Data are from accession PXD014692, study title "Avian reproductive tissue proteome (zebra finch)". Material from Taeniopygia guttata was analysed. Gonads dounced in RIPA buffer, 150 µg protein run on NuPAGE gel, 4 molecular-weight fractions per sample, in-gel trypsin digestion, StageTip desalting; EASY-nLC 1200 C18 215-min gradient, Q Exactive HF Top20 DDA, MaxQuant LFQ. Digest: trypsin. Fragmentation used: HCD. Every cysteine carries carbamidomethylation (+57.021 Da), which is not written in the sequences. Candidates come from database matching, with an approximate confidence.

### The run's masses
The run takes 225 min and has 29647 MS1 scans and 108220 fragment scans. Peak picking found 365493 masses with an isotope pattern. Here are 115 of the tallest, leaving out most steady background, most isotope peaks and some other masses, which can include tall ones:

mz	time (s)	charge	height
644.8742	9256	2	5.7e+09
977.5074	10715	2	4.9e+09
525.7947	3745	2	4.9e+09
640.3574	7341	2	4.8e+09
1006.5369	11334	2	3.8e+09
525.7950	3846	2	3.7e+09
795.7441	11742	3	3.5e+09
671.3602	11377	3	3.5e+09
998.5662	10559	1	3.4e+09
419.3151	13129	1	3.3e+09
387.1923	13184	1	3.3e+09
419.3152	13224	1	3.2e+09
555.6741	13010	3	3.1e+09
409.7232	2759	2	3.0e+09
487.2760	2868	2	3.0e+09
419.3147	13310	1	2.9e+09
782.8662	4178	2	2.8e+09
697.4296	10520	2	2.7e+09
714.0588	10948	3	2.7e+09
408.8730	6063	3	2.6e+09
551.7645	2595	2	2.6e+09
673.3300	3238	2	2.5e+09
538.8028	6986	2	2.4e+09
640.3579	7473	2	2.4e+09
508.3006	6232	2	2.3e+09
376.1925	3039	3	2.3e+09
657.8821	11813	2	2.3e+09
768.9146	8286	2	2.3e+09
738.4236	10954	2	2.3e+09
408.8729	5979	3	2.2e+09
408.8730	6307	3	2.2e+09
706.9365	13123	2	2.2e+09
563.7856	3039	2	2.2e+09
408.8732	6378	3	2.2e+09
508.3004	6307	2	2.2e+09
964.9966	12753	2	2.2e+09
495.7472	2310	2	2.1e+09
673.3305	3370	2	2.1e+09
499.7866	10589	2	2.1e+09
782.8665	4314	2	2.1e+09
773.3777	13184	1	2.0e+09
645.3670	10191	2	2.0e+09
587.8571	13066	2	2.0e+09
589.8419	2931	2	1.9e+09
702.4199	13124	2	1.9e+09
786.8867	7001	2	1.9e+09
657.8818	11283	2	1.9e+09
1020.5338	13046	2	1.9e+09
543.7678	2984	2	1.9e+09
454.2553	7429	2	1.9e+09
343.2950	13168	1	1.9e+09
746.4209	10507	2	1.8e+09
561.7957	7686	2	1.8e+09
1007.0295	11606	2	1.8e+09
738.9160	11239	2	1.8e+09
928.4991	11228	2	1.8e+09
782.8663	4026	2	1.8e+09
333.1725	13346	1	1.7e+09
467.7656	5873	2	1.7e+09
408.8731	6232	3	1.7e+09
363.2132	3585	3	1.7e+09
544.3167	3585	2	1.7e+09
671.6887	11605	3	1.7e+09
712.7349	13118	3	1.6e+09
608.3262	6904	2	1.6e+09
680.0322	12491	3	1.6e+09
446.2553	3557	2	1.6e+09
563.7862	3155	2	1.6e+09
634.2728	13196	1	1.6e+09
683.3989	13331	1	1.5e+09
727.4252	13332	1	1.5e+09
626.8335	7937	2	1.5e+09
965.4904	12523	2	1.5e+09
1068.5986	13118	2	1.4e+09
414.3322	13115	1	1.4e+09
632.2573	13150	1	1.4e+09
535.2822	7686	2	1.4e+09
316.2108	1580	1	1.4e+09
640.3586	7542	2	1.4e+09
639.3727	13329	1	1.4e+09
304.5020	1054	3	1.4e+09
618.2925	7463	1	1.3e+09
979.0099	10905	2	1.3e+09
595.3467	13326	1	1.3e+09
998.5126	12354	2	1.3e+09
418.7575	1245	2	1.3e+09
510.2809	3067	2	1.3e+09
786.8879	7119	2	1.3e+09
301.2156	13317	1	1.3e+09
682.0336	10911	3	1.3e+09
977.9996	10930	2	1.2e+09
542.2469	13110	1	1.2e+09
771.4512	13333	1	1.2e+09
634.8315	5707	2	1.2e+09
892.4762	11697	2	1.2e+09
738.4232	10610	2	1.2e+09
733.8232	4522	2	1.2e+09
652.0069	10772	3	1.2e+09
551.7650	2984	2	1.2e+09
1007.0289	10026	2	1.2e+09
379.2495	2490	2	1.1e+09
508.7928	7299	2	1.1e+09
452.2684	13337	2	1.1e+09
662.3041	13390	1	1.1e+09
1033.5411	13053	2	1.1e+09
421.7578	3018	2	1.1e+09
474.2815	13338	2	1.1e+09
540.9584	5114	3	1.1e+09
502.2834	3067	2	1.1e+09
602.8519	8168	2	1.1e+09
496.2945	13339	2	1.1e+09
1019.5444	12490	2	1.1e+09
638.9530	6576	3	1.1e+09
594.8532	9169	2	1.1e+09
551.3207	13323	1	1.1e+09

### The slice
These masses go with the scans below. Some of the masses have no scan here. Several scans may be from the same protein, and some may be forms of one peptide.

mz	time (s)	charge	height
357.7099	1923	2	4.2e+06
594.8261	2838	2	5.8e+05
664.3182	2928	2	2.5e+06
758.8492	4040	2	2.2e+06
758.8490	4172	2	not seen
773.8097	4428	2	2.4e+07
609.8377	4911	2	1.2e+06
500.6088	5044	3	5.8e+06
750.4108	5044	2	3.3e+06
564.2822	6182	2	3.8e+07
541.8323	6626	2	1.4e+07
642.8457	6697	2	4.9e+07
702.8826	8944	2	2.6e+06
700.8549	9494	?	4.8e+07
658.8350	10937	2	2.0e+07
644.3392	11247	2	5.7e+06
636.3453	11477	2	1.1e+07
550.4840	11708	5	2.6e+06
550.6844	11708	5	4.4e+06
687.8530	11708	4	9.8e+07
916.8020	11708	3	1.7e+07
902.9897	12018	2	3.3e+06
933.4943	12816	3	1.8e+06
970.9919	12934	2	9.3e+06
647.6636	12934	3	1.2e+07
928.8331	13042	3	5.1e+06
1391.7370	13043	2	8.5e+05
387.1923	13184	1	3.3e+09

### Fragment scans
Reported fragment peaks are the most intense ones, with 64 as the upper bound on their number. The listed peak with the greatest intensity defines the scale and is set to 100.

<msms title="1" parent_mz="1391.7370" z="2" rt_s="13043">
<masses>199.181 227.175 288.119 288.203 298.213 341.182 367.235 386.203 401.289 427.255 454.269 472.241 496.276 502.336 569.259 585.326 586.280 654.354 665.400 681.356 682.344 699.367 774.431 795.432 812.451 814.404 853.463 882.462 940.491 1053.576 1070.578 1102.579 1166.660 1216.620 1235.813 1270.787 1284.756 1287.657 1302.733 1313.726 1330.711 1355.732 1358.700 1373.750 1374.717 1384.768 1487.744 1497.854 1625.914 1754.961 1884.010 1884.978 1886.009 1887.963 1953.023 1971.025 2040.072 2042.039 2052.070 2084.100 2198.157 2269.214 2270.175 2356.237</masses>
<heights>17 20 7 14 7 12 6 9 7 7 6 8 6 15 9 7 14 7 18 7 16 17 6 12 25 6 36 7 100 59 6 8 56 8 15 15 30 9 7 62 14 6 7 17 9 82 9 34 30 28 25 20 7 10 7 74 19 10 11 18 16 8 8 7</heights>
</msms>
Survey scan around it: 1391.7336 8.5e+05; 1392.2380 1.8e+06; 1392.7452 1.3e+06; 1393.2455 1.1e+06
Proposed sequence: LIAESANLSEEQLAFLISGMYTLLR (prob. 99%)
From: COMM domain-containing protein 5 (COMMD5, H0YYK8)
Peak annotations: y8 = 940.491, y12 = 1384.768, y17 = 1971.025, y11 = 1313.726, y9 = 1053.576, y10 = 1166.660, y7 = 853.463, y13 = 1497.854, y14 = 1625.914, y15 = 1754.961, b8 = 812.451, y16 = 1884.010, b2 = 227.175, y18 = 2084.100, y5 = 665.400, b7 = 699.367, a2 = 199.181, b7-NH3 = 682.344, y19 = 2198.157, y4 = 502.336, y2 = 288.203, b8-NH3 = 795.432, internal SANL = 386.203, y20 = 2269.214, b3 = 298.213, y3 = 401.289, b6 = 585.326, internal AES = 288.119, b9-NH3 = 882.462, y17-H2O = 1953.023, y21 = 2356.237, b4 = 427.255, b7-H2O = 681.356, b5-H2O = 496.276

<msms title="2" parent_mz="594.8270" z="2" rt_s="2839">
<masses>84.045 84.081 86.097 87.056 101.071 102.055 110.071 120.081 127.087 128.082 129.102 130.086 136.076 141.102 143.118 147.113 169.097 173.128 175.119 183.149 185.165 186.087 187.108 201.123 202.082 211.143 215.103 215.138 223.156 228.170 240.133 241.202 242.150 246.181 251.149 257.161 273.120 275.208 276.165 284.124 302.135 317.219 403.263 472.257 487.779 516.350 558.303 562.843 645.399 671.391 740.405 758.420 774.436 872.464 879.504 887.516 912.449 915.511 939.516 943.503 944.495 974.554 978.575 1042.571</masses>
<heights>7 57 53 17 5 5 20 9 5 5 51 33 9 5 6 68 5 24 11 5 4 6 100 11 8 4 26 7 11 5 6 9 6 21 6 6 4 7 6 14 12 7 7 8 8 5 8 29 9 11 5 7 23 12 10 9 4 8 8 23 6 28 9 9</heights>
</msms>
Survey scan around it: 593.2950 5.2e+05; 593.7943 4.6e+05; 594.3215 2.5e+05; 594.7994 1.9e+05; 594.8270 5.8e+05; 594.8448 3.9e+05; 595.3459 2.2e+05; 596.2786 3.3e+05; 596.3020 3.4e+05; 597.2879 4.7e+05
Proposed sequence: DVSLEEIQKK (prob. 99%)
From: Stathmin (B5G331)
Peak annotations: a2 = 187.108, y1 = 147.113, imm K-NH3 = 84.081, imm L/I = 86.097, y1-H2O = 129.102, y1-NH3 = 130.086, y8 = 974.554, b2 = 215.103, internal SL-CO = 173.128, y6 = 774.436, b3-H2O = 284.124, b3 = 302.135, internal SL = 201.123, y5 = 645.399, y7 = 887.516, y8^2+ = 487.779, imm E-H2O = 84.045, y3 = 403.263, y2 = 275.208, internal QK = 257.161, internal IQ = 242.150, imm E = 102.055, y4 = 516.350, imm Q = 101.071

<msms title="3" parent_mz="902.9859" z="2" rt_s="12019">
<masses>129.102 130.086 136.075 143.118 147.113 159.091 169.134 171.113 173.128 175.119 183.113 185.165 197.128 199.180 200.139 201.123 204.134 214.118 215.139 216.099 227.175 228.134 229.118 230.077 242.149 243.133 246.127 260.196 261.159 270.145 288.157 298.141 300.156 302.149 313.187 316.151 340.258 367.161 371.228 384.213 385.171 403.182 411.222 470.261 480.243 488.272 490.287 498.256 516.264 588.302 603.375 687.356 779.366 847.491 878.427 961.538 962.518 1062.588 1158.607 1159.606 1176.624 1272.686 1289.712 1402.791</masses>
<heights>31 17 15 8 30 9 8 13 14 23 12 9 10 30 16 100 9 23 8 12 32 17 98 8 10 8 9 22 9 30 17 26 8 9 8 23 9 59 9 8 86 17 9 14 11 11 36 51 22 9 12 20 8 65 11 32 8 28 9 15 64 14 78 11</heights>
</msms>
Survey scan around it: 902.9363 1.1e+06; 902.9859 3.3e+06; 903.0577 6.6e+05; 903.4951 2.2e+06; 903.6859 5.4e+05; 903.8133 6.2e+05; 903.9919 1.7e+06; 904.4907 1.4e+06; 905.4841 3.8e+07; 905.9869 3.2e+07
Proposed sequence: DLSSIINTNPFLTELK (prob. 99%)
From: Ribonuclease inhibitor (RNH1, A0A674GFB6)
Peak annotations: a2 = 201.123, b2 = 229.118, b4-H2O = 385.171, y11 = 1289.712, y7 = 847.491, y10 = 1176.624, b5-H2O = 498.256, y4 = 490.287, internal II = 227.175, y8 = 961.538, y1-H2O = 129.102, internal II-CO = 199.180, y1 = 147.113, y9 = 1062.588, b3-H2O = 298.141, b3 = 316.151, y2 = 260.196, b5 = 516.264, b4 = 403.182, y1-NH3 = 130.086, internal IN = 228.134, a3 = 288.157, internal IN-CO = 200.139, y10-NH3 = 1159.606, y11-NH3 = 1272.686, internal NT = 216.099, y5 = 603.375, a5 = 488.272, y12 = 1402.791, internal LT-H2O = 197.128, y10-H2O = 1158.607, internal PFLTE = 588.302, internal FL = 261.159, y3-H2O = 371.228, internal EL = 243.133, internal LT = 215.139

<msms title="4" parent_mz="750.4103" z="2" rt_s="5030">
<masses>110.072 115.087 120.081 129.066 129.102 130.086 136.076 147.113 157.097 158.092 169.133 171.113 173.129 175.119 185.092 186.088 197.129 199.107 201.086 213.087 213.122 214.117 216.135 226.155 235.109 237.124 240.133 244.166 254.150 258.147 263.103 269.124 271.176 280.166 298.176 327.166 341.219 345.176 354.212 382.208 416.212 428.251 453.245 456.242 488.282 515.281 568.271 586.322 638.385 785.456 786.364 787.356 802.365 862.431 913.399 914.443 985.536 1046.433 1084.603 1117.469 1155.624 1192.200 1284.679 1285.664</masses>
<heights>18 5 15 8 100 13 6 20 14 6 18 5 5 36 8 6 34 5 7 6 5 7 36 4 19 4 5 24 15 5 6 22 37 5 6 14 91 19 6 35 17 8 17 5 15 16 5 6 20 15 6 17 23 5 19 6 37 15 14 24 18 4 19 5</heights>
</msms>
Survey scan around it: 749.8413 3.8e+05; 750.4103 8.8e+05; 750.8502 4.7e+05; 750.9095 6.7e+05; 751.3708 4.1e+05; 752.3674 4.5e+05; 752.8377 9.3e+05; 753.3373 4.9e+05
Proposed sequence: SKEAVAEFPLSPPK (prob. 99%)
From: Stathmin (B5G331)
Peak annotations: y1-H2O = 129.102, y3 = 341.219, y9 = 985.536, b2 = 216.135, y2 = 244.166, y1 = 147.113, y6 = 638.385, y12 = 1284.679, b3 = 345.176, b4 = 416.212, b5 = 515.281, y7 = 785.456, imm F = 120.081, b3-H2O = 327.166, y10 = 1084.603, y1-NH3 = 130.086, y4 = 428.251, b6 = 586.322, internal PLS = 298.176, b8 = 862.431, internal PLS-H2O = 280.166, b2-NH3 = 199.107, y2-H2O = 226.155

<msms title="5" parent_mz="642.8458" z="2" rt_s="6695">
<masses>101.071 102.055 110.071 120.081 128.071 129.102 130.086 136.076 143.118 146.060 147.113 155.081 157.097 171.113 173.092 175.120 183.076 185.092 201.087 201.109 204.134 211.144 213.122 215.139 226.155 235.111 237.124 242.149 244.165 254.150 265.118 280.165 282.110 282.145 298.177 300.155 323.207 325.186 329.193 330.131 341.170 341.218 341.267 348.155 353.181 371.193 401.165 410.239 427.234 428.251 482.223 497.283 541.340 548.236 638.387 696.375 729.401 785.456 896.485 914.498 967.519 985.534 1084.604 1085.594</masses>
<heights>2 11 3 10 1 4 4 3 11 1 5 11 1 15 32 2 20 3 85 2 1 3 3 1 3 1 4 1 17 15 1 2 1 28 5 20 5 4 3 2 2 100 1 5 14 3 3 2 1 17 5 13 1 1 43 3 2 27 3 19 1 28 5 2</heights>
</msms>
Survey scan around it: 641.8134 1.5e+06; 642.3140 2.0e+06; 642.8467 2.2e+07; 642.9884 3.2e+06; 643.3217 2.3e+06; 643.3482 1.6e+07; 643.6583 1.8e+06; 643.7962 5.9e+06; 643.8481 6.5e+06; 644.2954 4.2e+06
Against scan 4, this peptide measures about 215.13 Da lighter. The peaks in common include that scan's y1, y2, y3, y4, y6, y7, y9 and y10. Shifted by that mass: scan 4's b4 to 201.087 (b2 here), b5 to 300.155 (b3 here), b6 to 371.193 (b4 here).
Proposed sequence: EAVAEFPLSPPK (prob. 99%)
From: Stathmin (B5G331)
Peak annotations: y3 = 341.218, b2 = 201.087, y6 = 638.387, a2 = 173.092, b3-H2O = 282.145, y9 = 985.534, y7 = 785.456, b2-H2O = 183.076, b3 = 300.155, y8 = 914.498, y4 = 428.251, y2 = 244.165, internal AV = 171.113, b4-H2O = 353.181, internal AV-CO = 143.118, a1 = 102.055, imm F = 120.081, y3-H2O = 323.207, y1 = 147.113, b5-H2O = 482.223, y10 = 1084.604, internal PLS = 298.177, internal AEF = 348.155, y1-NH3 = 130.086, y1-H2O = 129.102, b4 = 371.193, y8-H2O = 896.485, y2-H2O = 226.155, internal PL = 211.144, internal SP = 185.092, y4-H2O = 410.239, internal PLS-H2O = 280.165, internal AVA = 242.149, y9-H2O = 967.519, y5 = 541.340, internal SP-CO = 157.097

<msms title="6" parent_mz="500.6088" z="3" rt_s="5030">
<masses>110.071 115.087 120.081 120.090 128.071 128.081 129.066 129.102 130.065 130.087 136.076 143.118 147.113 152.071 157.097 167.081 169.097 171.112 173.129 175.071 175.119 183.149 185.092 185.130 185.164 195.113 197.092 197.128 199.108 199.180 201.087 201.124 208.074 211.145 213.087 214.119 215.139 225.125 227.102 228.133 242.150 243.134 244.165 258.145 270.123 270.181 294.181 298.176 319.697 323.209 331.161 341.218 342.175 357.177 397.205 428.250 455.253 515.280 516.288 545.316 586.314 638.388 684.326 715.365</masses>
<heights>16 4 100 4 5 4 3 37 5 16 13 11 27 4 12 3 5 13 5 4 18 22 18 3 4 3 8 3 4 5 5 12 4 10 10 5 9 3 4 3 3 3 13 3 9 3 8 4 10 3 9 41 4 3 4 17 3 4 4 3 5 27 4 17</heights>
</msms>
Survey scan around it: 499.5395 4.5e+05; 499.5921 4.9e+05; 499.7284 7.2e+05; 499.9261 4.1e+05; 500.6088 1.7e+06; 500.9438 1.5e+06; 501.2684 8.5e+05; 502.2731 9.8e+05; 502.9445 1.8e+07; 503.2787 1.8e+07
Same neutral mass as scan 4, in a different charge state and at about the same time. Shared peaks include that scan's b5, b6, y1, y2, y3, y4 and y6.
Proposed sequence: SKEAVAEFPLSPPK (prob. 99%)
From: Stathmin (B5G331)
Peak annotations: imm F = 120.081, y3 = 341.218, y1-H2O = 129.102, y6 = 638.388, y1 = 147.113, internal PL-CO = 183.149, internal SP = 185.092, y4 = 428.250, b7 = 715.365, y1-NH3 = 130.087, y2 = 244.165, y3^2+ = 171.112, internal LS = 201.124, internal SP-CO = 157.097, internal PL = 211.145, y6^2+ = 319.697, internal LS-CO = 173.129, internal EA = 201.087, b6 = 586.314, b2-NH3 = 199.108, internal PLS = 298.176, b5 = 515.280, internal PP = 195.113, b5^2+ = 258.145, internal AVA = 242.150, y3-H2O = 323.209, internal SP-H2O = 167.081

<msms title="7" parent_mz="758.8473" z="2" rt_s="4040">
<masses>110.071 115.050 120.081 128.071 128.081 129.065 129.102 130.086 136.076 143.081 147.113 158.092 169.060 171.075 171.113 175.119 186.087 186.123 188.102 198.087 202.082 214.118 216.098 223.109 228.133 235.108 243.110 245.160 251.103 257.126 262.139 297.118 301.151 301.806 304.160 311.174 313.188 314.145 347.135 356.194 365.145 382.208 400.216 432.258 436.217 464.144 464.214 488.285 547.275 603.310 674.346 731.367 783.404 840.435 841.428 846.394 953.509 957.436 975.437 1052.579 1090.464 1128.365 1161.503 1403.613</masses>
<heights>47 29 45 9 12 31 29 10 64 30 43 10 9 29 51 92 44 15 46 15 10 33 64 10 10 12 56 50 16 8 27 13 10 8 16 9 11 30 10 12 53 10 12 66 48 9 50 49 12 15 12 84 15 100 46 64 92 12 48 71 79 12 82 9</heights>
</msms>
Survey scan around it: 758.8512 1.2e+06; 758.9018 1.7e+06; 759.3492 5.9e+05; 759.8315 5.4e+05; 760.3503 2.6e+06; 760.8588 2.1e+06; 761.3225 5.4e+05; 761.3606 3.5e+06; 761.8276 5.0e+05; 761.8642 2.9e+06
Proposed sequence: IGGQADEDGADALER (prob. 75%); another sequence or form (prob. 25%)
Peak annotations: y1 = 175.119, y7 = 731.367, y11 = 1161.503, y10 = 1090.464, y8 = 846.394, internal GGQ = 243.110, b2 = 171.113, y4 = 488.285, y9 = 975.437, internal GGQA = 314.145, y2 = 304.160, y5 = 603.310, y6 = 674.346, y3-NH3 = 400.216, y9-H2O = 957.436, b4 = 356.194, b3 = 228.133, y1-NH3 = 158.092, y14 = 1403.613, internal GQA = 257.126

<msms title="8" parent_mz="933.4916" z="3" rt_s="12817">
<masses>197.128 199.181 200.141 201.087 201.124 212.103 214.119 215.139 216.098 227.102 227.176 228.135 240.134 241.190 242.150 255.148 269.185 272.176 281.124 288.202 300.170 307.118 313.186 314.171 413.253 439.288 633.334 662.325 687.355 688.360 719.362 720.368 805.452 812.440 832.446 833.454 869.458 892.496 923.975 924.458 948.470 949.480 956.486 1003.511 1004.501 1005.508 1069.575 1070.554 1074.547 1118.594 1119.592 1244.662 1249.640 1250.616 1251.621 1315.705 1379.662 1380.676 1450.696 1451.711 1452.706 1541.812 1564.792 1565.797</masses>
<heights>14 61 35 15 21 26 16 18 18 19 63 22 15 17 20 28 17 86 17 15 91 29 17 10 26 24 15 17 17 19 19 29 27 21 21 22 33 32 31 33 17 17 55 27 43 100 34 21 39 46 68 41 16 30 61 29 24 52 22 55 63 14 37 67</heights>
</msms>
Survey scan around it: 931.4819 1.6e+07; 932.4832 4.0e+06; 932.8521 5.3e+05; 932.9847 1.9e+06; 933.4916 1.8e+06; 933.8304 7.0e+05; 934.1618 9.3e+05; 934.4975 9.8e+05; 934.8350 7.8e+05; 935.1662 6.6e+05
Relative to scan 1, this peptide measures about 15.99 Da heavier. Shared peaks include that scan's b2, b8 and y2. Moved by the same mass: that scan's y7 to 869.458, y8 to 956.486, y9 to 1069.575.
Proposed sequence: LIAESANLSEEQLAFLISGM(ox)YTLLR (prob. 90%)
From: COMM domain-containing protein 5 (COMMD5, H0YYK8)
Peak annotations: b14-NH3 = 1452.706, b2 = 227.176, a2 = 199.181, y8 = 956.486, y9 = 1069.575, y7 = 869.458, y7-CH4SO = 805.452, b8 = 812.440, internal QLA = 313.186, y2 = 288.202, internal IAE = 314.171

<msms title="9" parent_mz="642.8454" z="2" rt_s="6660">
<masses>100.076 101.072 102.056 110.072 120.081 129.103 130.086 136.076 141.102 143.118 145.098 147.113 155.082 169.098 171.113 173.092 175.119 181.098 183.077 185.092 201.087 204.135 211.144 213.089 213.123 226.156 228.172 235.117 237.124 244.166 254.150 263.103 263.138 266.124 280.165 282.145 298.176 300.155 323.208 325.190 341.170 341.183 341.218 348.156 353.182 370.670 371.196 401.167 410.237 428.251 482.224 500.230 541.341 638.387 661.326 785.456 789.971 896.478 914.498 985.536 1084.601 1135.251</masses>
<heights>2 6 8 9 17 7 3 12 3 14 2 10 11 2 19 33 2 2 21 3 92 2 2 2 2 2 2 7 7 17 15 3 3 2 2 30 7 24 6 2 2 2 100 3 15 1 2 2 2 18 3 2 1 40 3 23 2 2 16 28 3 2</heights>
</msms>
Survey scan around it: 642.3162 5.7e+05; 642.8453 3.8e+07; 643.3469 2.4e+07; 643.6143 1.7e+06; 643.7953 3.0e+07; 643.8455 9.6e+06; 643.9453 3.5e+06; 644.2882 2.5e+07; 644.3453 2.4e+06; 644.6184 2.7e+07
Same precursor as scan 5. Recurring here: that scan's y2, y3, y4, y6, y7, y8, y9 and y10.
Proposed sequence: EAVAEFPLSPPK (prob. 99%)
From: Stathmin (B5G331)
Peak annotations: y3 = 341.218, b2 = 201.087, y6 = 638.387, a2 = 173.092, b3-H2O = 282.145, y9 = 985.536, b3 = 300.155, y7 = 785.456, b2-H2O = 183.077, internal AV = 171.113, y4 = 428.251, y2 = 244.166, imm F = 120.081, y8 = 914.498, b4-H2O = 353.182, internal AV-CO = 143.118, y1 = 147.113, a1 = 102.056, internal PLS = 298.176, y1-H2O = 129.103, y3-H2O = 323.208, y10 = 1084.601, internal AEF = 348.156, y1-NH3 = 130.086, b5-H2O = 482.224, internal SP = 185.092, internal PLS-H2O = 280.165, b4 = 371.196, internal PL = 211.144, y2-H2O = 226.156, b5 = 500.230, y4-H2O = 410.237

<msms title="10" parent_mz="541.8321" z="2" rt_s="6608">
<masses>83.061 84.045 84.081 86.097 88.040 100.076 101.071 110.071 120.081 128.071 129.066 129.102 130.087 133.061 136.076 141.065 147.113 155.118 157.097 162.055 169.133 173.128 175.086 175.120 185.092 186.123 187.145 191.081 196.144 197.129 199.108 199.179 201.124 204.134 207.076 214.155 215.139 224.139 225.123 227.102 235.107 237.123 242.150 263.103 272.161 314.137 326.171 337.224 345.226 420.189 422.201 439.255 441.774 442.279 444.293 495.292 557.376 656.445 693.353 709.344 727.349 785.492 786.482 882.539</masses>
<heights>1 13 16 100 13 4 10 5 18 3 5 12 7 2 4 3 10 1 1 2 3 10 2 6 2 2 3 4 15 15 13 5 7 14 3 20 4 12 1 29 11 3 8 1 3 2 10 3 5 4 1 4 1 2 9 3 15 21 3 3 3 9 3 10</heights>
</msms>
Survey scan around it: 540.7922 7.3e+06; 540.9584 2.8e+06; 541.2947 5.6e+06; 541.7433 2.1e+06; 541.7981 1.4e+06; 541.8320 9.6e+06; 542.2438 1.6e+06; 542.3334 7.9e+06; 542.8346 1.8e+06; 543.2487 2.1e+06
Proposed sequence: LSPEVLVAVR (prob. 99%)
From: UPF0598 protein C8orf82 homolog (A0A674GAN5)
Peak annotations: imm L/I = 86.097, y6 = 656.445, y5 = 557.376, imm E-H2O = 84.045, y8 = 882.539, a2 = 173.128, internal PEV = 326.171, y4 = 444.293, y7 = 785.492, b2 = 201.124, y1 = 175.120, y3 = 345.226, internal PEVL = 439.255, y8^2+ M+1 = 442.279, internal SPE = 314.137, y8^2+ = 441.774

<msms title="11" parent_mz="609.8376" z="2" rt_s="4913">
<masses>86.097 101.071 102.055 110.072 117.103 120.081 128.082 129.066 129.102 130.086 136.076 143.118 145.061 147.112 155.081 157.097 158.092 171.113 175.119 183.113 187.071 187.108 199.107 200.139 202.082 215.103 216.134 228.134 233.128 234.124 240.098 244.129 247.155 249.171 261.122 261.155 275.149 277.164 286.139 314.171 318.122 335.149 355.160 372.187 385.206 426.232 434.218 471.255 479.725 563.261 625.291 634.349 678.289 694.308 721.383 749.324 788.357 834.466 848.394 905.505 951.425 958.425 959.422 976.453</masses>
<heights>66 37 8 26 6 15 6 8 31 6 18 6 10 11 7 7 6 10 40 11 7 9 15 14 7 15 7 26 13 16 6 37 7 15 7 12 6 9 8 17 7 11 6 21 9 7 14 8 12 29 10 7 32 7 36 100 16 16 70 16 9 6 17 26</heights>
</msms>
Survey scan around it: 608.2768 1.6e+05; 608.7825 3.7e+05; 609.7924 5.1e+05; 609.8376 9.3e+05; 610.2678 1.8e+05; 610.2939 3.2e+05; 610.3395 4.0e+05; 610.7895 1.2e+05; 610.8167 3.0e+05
Proposed sequence: VDVAISTSSLAR (prob. 99%)
From: COMM domain-containing protein 5 (COMMD5, H0YYK8)
Peak annotations: imm L/I = 86.097, y1 = 175.119, y7 = 721.383, b3 = 314.171, y9 = 905.505, y8 = 834.466, b2 = 215.103, b4 = 385.206, a2 = 187.108, internal DVA = 286.139, y6 = 634.349, y1-NH3 = 158.092

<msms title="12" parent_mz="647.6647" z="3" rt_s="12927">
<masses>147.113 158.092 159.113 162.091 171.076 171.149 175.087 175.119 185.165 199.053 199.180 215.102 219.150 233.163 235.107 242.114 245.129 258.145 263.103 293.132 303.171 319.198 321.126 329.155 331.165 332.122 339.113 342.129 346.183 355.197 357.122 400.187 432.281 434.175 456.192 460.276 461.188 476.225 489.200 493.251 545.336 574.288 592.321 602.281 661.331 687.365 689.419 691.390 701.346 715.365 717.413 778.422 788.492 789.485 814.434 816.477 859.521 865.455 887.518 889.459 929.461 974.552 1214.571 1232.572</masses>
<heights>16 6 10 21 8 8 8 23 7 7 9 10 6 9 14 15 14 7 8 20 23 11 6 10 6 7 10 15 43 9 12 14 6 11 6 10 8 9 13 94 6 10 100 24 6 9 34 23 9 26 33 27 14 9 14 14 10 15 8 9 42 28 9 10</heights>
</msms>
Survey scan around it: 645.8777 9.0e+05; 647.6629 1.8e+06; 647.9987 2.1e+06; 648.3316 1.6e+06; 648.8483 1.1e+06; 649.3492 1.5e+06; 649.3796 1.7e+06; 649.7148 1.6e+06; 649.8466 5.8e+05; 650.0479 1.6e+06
Proposed sequence: IPEDFIVDFSSVVFGNR (prob. 99%)
From: COMM domain-containing protein 5 (COMMD5, H0YYK8)
Peak annotations: y5 = 592.321, y4 = 493.251, y3 = 346.183, b8 = 929.461, y7 = 778.422, b6 = 715.365, b5 = 602.281, y1 = 175.119, y6 = 691.390, y8 = 865.455, internal PED = 342.129, internal FS = 235.107, b7 = 814.434, internal PEDF = 489.200, internal VD = 215.102, y3-NH3 = 329.155, a5 = 574.288, b11-H2O = 1232.572, internal PEDFIV = 701.346, y4-NH3 = 476.225, internal DF = 263.103, y1-NH3 = 158.092

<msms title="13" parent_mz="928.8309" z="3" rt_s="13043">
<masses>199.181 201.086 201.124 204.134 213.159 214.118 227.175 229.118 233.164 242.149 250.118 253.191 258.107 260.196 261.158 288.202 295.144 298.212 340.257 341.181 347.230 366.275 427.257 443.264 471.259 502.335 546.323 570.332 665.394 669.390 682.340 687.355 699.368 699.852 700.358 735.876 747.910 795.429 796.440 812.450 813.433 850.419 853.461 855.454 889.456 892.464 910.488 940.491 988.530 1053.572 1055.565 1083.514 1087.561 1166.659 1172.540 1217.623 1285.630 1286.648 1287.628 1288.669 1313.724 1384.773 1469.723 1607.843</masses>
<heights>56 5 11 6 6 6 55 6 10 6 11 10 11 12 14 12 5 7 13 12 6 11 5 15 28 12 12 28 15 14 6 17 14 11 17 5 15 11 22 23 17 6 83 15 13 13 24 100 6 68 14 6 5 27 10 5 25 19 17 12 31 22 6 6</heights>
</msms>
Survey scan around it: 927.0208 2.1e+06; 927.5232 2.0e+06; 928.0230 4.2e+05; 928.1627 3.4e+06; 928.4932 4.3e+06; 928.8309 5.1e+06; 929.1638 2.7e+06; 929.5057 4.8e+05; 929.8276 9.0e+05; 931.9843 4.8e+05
Proposed sequence: LIAESANLSEEQLAFLISGMYTLLR picked at isotope +2 (prob. 99%)
From: COMM domain-containing protein 5 (COMMD5, H0YYK8)
Peak annotations: y8 = 940.491, y7 = 853.461, y9 = 1053.572, a2 = 199.181, b2 = 227.175, y11 = 1313.724, y10 = 1166.659, b12 = 1285.630, b8 = 812.450, y6 = 796.440, y12 = 1384.773, y5 = 665.394, internal FL = 261.158, b7 = 699.368, y2 = 288.202, y4 = 502.335, b8-NH3 = 795.429, internal LS = 201.124, internal EQ = 258.107, internal FL-CO = 233.164, b3 = 298.212, internal QL = 242.149, b14 = 1469.723, b7-NH3 = 682.340, b4 = 427.257, internal AE = 201.086

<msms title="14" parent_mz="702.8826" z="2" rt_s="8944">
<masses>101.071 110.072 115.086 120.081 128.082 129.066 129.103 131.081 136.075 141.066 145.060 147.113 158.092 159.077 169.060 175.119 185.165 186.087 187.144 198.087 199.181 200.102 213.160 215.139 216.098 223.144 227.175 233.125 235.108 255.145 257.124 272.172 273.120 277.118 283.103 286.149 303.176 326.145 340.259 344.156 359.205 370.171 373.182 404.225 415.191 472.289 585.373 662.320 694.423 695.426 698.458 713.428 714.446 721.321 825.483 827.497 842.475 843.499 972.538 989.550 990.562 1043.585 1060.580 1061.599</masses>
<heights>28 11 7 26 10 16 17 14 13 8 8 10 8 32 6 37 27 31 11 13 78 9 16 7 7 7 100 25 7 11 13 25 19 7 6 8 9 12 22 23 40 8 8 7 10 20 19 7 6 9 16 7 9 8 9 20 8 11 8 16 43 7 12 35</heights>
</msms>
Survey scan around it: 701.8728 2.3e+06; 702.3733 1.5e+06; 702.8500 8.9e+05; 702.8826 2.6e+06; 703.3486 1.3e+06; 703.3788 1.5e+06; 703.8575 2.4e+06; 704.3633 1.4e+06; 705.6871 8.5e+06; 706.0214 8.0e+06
Proposed sequence: no reliable match

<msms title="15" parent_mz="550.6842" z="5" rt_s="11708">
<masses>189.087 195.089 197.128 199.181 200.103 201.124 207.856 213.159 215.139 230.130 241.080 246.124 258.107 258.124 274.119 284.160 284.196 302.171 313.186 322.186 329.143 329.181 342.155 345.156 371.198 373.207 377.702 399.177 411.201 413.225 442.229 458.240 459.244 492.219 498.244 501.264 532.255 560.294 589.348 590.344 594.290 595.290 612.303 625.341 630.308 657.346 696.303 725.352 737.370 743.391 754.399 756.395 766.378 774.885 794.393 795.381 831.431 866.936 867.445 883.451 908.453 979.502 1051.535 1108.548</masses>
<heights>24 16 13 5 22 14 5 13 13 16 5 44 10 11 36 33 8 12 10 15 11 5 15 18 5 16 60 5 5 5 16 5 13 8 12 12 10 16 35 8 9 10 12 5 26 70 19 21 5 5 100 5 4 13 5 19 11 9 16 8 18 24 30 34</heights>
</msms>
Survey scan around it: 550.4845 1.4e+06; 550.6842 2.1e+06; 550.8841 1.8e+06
Proposed sequence: STLAQELSWALVFGHGPAEPPTHFR picked at isotope +1 (prob. 99%)
From: UPF0598 protein C8orf82 homolog (A0A674GAN5)
Peak annotations: y6 = 754.399, y5 = 657.346, y6^2+ = 377.702, internal SW-CO = 246.124, internal SW = 274.119, y10 = 1108.548, b3-H2O = 284.160, y9 = 1051.535, b6 = 630.308, b2 = 189.087, internal AQ = 200.103, y13^2+ = 725.352, internal SWA = 345.156, y4 = 560.294, y16^2+ M+1 = 867.445, y3^2+ = 230.130, b4 = 373.207, y7^2+ = 442.229, internal GH = 195.089, internal FGH = 342.155, y2 = 322.186, internal LS = 201.124, y3 = 459.244, y14^2+ = 774.885, internal TL = 215.139, internal TL-H2O = 197.128, internal LV = 213.159, b3 = 302.171, b6-H2O = 612.303, b5 = 501.264, y15^2+ = 831.431, internal AQE = 329.143, internal WA = 258.124, internal LAQ = 313.186, internal QE = 258.107, y16^2+ = 866.936, y7 = 883.451, internal ALV = 284.196, y6-NH3 = 737.370, internal FGHG = 399.177, internal LSWA = 458.240, y5^2+ = 329.181, b7 = 743.391, y14-NH3^2+ = 766.378

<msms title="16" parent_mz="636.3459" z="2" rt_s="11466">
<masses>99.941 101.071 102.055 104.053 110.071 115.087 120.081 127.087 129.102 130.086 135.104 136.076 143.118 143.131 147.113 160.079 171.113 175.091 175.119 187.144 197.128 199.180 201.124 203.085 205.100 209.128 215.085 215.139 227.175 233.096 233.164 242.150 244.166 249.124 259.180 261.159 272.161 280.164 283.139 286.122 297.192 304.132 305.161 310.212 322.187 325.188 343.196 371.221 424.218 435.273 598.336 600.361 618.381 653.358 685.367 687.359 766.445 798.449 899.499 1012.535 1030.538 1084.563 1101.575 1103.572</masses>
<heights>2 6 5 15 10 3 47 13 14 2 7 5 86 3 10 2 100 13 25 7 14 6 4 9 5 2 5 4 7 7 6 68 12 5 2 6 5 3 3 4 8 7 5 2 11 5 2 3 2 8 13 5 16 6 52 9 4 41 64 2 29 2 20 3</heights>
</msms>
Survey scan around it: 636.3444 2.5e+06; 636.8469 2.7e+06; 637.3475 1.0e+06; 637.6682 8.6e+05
Proposed sequence: GLAMTLSYLFR (prob. 99%)
From: NADH dehydrogenase [ubiquinone] iron-sulfur protein 8, mitochondrial (NDUFS8, H0ZAQ6)
Peak annotations: b2 = 171.113, a2 = 143.118, b3 = 242.150, y7 = 899.499, y5 = 685.367, imm F = 120.081, y6 = 798.449, y8 = 1030.538, y1 = 175.119, y9 = 1101.575, imm M = 104.053, internal TL-H2O = 197.128, internal AM-CO = 175.091, y4 = 598.336, y2 = 322.187, internal AM = 203.085, y3 = 435.273, internal MT = 233.096, internal AMT = 304.132, internal TL-CO = 187.144, internal LF = 261.159, internal LF-CO = 233.164, imm Y = 136.076, internal MT-H2O = 215.085, y2-NH3 = 305.161, internal MT-CO = 205.100, internal AMT-H2O = 286.122, internal TL = 215.139, internal LS = 201.124, y8-H2O = 1012.535

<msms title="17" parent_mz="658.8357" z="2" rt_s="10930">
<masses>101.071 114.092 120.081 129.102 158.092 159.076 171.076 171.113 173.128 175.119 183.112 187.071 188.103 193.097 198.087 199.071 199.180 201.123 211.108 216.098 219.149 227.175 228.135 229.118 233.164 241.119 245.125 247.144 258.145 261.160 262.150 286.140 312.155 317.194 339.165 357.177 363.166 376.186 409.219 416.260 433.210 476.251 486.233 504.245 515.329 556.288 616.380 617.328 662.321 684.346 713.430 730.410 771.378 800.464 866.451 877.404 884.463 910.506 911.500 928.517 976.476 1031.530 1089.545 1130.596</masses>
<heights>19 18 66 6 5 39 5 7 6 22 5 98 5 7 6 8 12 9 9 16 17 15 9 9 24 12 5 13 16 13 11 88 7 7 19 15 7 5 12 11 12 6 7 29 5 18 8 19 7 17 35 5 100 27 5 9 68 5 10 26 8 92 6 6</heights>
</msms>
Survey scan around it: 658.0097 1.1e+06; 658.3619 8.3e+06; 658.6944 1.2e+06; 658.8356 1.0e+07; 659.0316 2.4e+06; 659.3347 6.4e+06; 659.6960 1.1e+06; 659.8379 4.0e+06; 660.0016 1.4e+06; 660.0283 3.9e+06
Proposed sequence: DAVFLSQFFSR (prob. 99%)
From: UPF0598 protein C8orf82 homolog (A0A674GAN5)
Peak annotations: y6 = 771.378, b2 = 187.071, y8 = 1031.530, b3 = 286.140, y7 = 884.463, imm F = 120.081, a2 = 159.076, internal FL-CO = 233.164, y1 = 175.119, imm Q = 101.071, y4 = 556.288, y5 = 684.346, internal VF-CO = 219.149, internal SQ = 216.098, a3 = 258.145, internal VF = 247.144, internal FL = 261.160, b4 = 433.210, y3 = 409.219, y2 = 262.150, internal LS = 201.123, internal SQF = 363.166, internal AV = 171.113, internal LS-CO = 173.128, y9 = 1130.596, internal FLSQ = 476.251, internal SQ-H2O = 198.087, y2-NH3 = 245.125, internal SQ-CO = 188.103, y1-NH3 = 158.092, internal LS-H2O = 183.112, y7-H2O = 866.451

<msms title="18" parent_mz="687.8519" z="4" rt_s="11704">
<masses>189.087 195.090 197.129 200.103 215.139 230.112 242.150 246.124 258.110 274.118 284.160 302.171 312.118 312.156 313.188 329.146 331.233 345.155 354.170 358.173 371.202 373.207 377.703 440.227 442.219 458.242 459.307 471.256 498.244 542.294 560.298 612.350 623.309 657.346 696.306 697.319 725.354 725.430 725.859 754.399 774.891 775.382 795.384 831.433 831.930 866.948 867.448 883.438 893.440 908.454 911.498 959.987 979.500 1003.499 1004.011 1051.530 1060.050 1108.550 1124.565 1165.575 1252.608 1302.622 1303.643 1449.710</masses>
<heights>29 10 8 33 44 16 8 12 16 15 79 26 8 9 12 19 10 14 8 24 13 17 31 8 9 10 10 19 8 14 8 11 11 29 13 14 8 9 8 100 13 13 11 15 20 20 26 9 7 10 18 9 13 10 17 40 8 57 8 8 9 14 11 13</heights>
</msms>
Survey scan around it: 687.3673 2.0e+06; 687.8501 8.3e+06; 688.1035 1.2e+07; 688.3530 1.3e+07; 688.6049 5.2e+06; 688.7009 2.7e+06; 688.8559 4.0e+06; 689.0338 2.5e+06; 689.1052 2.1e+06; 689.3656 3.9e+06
Proposed sequence: STLAQELSWALVFGHGPAEPPTHFR (prob. 99%)
From: UPF0598 protein C8orf82 homolog (A0A674GAN5)
Peak annotations: y6 = 754.399, b3-H2O = 284.160, y10 = 1108.550, internal TL = 215.139, y9 = 1051.530, internal AQ = 200.103, y6^2+ = 377.703, y5 = 657.346, b2 = 189.087, y16^2+ M+1 = 867.448, b3 = 302.171, y16^2+ = 866.948, y15^2+ M+1 = 831.930, internal AQE = 329.146, b4 = 373.207, internal QE-CO = 230.112, internal QE = 258.110, internal SW = 274.118, y15^2+ = 831.433, y12 = 1302.622, internal SWA = 345.155, y13 = 1449.710, y14^2+ = 774.891, internal LAQ = 313.188, internal SW-CO = 246.124, y11^2+ = 623.309, internal LSWA = 458.242, y18^2+ = 1003.499, y7 = 883.438, y7^2+ = 442.219, y17^2+ = 959.987, y13^2+ M+1 = 725.859, y13^2+ = 725.354, y19^2+ = 1060.050, y20^2+ = 1124.565, y4 = 560.298, internal TL-H2O = 197.129

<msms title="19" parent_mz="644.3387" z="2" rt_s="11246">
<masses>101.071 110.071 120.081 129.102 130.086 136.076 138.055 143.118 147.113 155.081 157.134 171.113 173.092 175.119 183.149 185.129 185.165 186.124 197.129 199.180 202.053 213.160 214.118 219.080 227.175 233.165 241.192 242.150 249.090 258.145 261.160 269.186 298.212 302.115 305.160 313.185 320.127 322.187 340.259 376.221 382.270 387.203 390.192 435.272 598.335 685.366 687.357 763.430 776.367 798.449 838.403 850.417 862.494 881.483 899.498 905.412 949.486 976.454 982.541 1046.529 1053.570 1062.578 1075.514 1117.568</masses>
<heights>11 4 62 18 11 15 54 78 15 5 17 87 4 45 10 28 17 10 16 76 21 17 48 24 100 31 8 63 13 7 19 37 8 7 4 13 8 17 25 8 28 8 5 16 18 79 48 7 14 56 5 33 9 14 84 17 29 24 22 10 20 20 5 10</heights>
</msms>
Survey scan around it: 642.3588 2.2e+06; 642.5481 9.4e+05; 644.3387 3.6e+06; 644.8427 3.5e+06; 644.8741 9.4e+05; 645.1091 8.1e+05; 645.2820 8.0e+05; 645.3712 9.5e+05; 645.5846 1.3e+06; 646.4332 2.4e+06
Against scan 16, this peptide measures about 15.99 Da heavier. Recurring here: scan 16's b3, y1, y2, y3, y4, y5, y6 and y7. Moved by the same mass: scan 16's y8 to 1046.529, y9 to 1117.568.
Proposed sequence: GLAM(ox)TLSYLFR (prob. 99%)
From: NADH dehydrogenase [ubiquinone] iron-sulfur protein 8, mitochondrial (NDUFS8, H0ZAQ6)
Peak annotations: b2 = 171.113, y7 = 899.498, y5 = 685.366, a2 = 143.118, b3 = 242.150, imm F = 120.081, y6 = 798.449, y1 = 175.119, internal LF-CO = 233.165, internal LA = 185.129, internal AM(ox) = 219.080, y8-CH4SO = 982.541, y9-CH4SO = 1053.570, internal LF = 261.160, y4 = 598.335, y2 = 322.187, internal LA-CO = 157.134, y3 = 435.272, imm Y = 136.076, y7-H2O = 881.483, internal M(ox)T = 249.090, y9 = 1117.568, y8 = 1046.529, internal AM(ox)T = 320.127, internal AM(ox)T-H2O = 302.115, y2-NH3 = 305.160
Further peaks fit a co-eluting peptide: LLIVYPWTQR, 2+, precursor 644.88. Ions: b2 = 227.175, b3 = 340.259, y5 = 687.357, y6 = 850.417, y7 = 949.486, y8 = 1062.578

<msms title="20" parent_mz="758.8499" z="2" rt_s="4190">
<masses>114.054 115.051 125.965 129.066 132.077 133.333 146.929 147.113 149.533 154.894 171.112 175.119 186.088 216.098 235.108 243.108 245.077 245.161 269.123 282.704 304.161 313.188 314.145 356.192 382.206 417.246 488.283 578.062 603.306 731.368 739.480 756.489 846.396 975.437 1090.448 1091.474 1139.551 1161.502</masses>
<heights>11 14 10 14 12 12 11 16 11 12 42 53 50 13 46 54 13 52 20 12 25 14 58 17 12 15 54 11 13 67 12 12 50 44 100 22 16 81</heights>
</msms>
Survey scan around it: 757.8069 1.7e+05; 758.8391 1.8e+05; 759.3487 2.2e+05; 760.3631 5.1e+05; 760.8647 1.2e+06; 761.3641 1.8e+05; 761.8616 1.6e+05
Proposed sequence: IGGQADEDGADALER (prob. 75%); another sequence or form (prob. 25%)
Peak annotations: y11 = 1161.502, y7 = 731.368, internal GGQA = 314.145, y4 = 488.283, internal GGQ = 243.108, y1 = 175.119, y8 = 846.396, internal GQ = 186.088, y9 = 975.437, b2 = 171.112, y2 = 304.161, b4 = 356.192, y3 = 417.246, internal GA = 129.066, internal GG = 115.051, internal DE = 245.077, y5 = 603.306

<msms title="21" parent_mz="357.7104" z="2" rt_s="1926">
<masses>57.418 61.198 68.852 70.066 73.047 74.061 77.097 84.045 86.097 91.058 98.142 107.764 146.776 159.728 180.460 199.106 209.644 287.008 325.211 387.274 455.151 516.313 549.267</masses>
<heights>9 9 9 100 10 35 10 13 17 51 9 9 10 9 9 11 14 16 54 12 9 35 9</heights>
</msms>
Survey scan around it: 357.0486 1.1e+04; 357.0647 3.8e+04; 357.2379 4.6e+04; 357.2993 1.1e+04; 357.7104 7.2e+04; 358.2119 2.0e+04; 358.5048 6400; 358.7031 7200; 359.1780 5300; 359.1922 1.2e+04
Proposed sequence: TPQAIGK (prob. 60%); another sequence or form (prob. 40%)
From: IQ motif and SEC7 domain-containing protein 3 (IQSEC3, A0A674GVQ2), if the peptide is right
Peak annotations: imm P = 70.066, a1 = 74.061, y5 = 516.313, imm L/I = 86.097, imm Q-NH3 = 84.045, b2 = 199.106

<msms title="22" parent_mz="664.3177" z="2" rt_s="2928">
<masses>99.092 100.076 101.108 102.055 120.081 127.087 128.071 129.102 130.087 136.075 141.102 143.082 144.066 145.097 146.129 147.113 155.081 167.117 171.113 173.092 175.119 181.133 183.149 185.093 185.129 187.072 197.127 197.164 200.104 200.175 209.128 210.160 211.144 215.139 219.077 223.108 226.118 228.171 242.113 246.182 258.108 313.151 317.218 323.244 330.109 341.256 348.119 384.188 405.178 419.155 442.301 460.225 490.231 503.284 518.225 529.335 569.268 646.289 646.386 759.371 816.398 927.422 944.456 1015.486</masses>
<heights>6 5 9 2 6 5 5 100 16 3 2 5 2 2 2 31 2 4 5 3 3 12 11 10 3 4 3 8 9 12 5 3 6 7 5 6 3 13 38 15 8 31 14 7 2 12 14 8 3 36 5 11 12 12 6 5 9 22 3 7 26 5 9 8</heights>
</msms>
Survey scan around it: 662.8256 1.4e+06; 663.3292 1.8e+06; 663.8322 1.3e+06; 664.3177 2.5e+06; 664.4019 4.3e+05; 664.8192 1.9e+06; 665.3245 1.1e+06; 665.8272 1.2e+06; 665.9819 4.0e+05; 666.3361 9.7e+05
Proposed sequence: (ac)-AAGAAQGLGEGGGGGR (prob. 99%)
From: COMM domain-containing protein 5 (COMMD5, H0YYK8)
Peak annotations: b3 = 242.113, b4 = 313.151, y10 = 816.398, y8 = 646.289, y6 = 460.225, b2 = 185.093, b7 = 569.268, y11 = 944.456, internal AGA = 200.104, y12 = 1015.486, b5 = 384.188, y9 = 759.371, y11-NH3 = 927.422, y1 = 175.119, imm E = 102.055

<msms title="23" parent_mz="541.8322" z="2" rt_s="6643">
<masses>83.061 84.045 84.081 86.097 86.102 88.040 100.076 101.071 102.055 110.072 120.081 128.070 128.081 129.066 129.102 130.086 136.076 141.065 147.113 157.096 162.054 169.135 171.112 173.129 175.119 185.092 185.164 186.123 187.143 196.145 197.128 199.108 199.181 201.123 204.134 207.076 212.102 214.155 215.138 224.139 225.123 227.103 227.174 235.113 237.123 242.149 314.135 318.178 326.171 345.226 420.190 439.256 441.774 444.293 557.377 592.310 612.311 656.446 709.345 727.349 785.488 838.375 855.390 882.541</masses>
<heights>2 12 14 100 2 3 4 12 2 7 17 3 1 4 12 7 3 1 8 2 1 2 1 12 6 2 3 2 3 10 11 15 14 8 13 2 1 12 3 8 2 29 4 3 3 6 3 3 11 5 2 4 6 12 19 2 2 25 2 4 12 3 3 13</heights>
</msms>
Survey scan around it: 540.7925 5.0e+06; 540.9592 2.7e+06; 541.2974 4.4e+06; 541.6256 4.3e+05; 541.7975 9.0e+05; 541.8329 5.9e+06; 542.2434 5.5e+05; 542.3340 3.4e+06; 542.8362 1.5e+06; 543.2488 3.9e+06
The same precursor as scan 10. Shared peaks include that scan's y1, y3, y4, y5, y6, y7, y8 and y8^2+.
Proposed sequence: LSPEVLVAVR (prob. 99%)
From: UPF0598 protein C8orf82 homolog (A0A674GAN5)
Peak annotations: imm L/I = 86.097, internal PE = 227.103, y6 = 656.446, y5 = 557.377, internal PE-CO = 199.108, y8 = 882.541, a2 = 173.129, imm E-H2O = 84.045, y4 = 444.293, y7 = 785.488, internal PEV = 326.171, b2 = 201.123, y1 = 175.119, y8^2+ = 441.774, y3 = 345.226, internal PEVL = 439.256, internal SPE = 314.135, imm E = 102.055, internal SP = 185.092, internal SP-CO = 157.096, internal VA = 171.112

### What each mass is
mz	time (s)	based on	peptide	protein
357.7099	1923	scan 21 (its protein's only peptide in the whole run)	TPQAIGK (uncertain)	IQSEC3, if the peptide is right (rests on one peptide)
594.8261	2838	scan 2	DVSLEEIQKK	Stathmin (B5G331)
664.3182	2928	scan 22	(ac)-AAGAAQGLGEGGGGGR	COMMD5
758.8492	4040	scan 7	IGGQADEDGADALER (uncertain)	-
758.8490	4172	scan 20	IGGQADEDGADALER (uncertain)	-
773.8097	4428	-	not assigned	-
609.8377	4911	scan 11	VDVAISTSSLAR	COMMD5
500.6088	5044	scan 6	SKEAVAEFPLSPPK	Stathmin (B5G331)
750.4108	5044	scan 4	SKEAVAEFPLSPPK	Stathmin (B5G331)
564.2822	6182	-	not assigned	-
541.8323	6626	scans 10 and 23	LSPEVLVAVR	UPF0598 protein C8orf82 homolog (A0A674GAN5)
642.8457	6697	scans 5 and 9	EAVAEFPLSPPK	Stathmin (B5G331)
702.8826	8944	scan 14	not assigned	-
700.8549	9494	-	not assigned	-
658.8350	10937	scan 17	DAVFLSQFFSR	UPF0598 protein C8orf82 homolog (A0A674GAN5)
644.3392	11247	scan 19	GLAM(ox)TLSYLFR	NDUFS8
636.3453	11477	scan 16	GLAMTLSYLFR	NDUFS8
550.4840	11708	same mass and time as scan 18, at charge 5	STLAQELSWALVFGHGPAEPPTHFR	UPF0598 protein C8orf82 homolog (A0A674GAN5)
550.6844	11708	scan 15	STLAQELSWALVFGHGPAEPPTHFR picked at isotope +1	UPF0598 protein C8orf82 homolog (A0A674GAN5)
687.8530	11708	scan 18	STLAQELSWALVFGHGPAEPPTHFR	UPF0598 protein C8orf82 homolog (A0A674GAN5)
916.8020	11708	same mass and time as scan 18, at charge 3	STLAQELSWALVFGHGPAEPPTHFR	UPF0598 protein C8orf82 homolog (A0A674GAN5)
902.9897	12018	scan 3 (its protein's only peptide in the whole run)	DLSSIINTNPFLTELK	RNH1 (rests on one peptide)
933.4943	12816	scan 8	LIAESANLSEEQLAFLISGM(ox)YTLLR	COMMD5
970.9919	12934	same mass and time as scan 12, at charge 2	IPEDFIVDFSSVVFGNR	COMMD5
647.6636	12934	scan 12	IPEDFIVDFSSVVFGNR	COMMD5
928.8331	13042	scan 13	LIAESANLSEEQLAFLISGMYTLLR picked at isotope +2	COMMD5
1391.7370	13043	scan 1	LIAESANLSEEQLAFLISGMYTLLR	COMMD5
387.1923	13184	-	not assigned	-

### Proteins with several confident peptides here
- Scans 1, 8, 11, 12, 13 and 22: 4 peptides of COMM domain-containing protein 5 (COMMD5, H0YYK8). These scans cover residues 2-17, 65-89, 113-129 and 154-165 of its 219 residues.
- Scans 2, 4, 5, 6 and 9: 3 peptides of Stathmin (B5G331). These scans cover residues 28-41 and 44-53 of its 188 residues.
- Scans 10, 15, 17, 18 and 23: 3 peptides of UPF0598 protein C8orf82 homolog (A0A674GAN5). These scans cover residues 56-66, 154-178 and 186-195 of its 205 residues.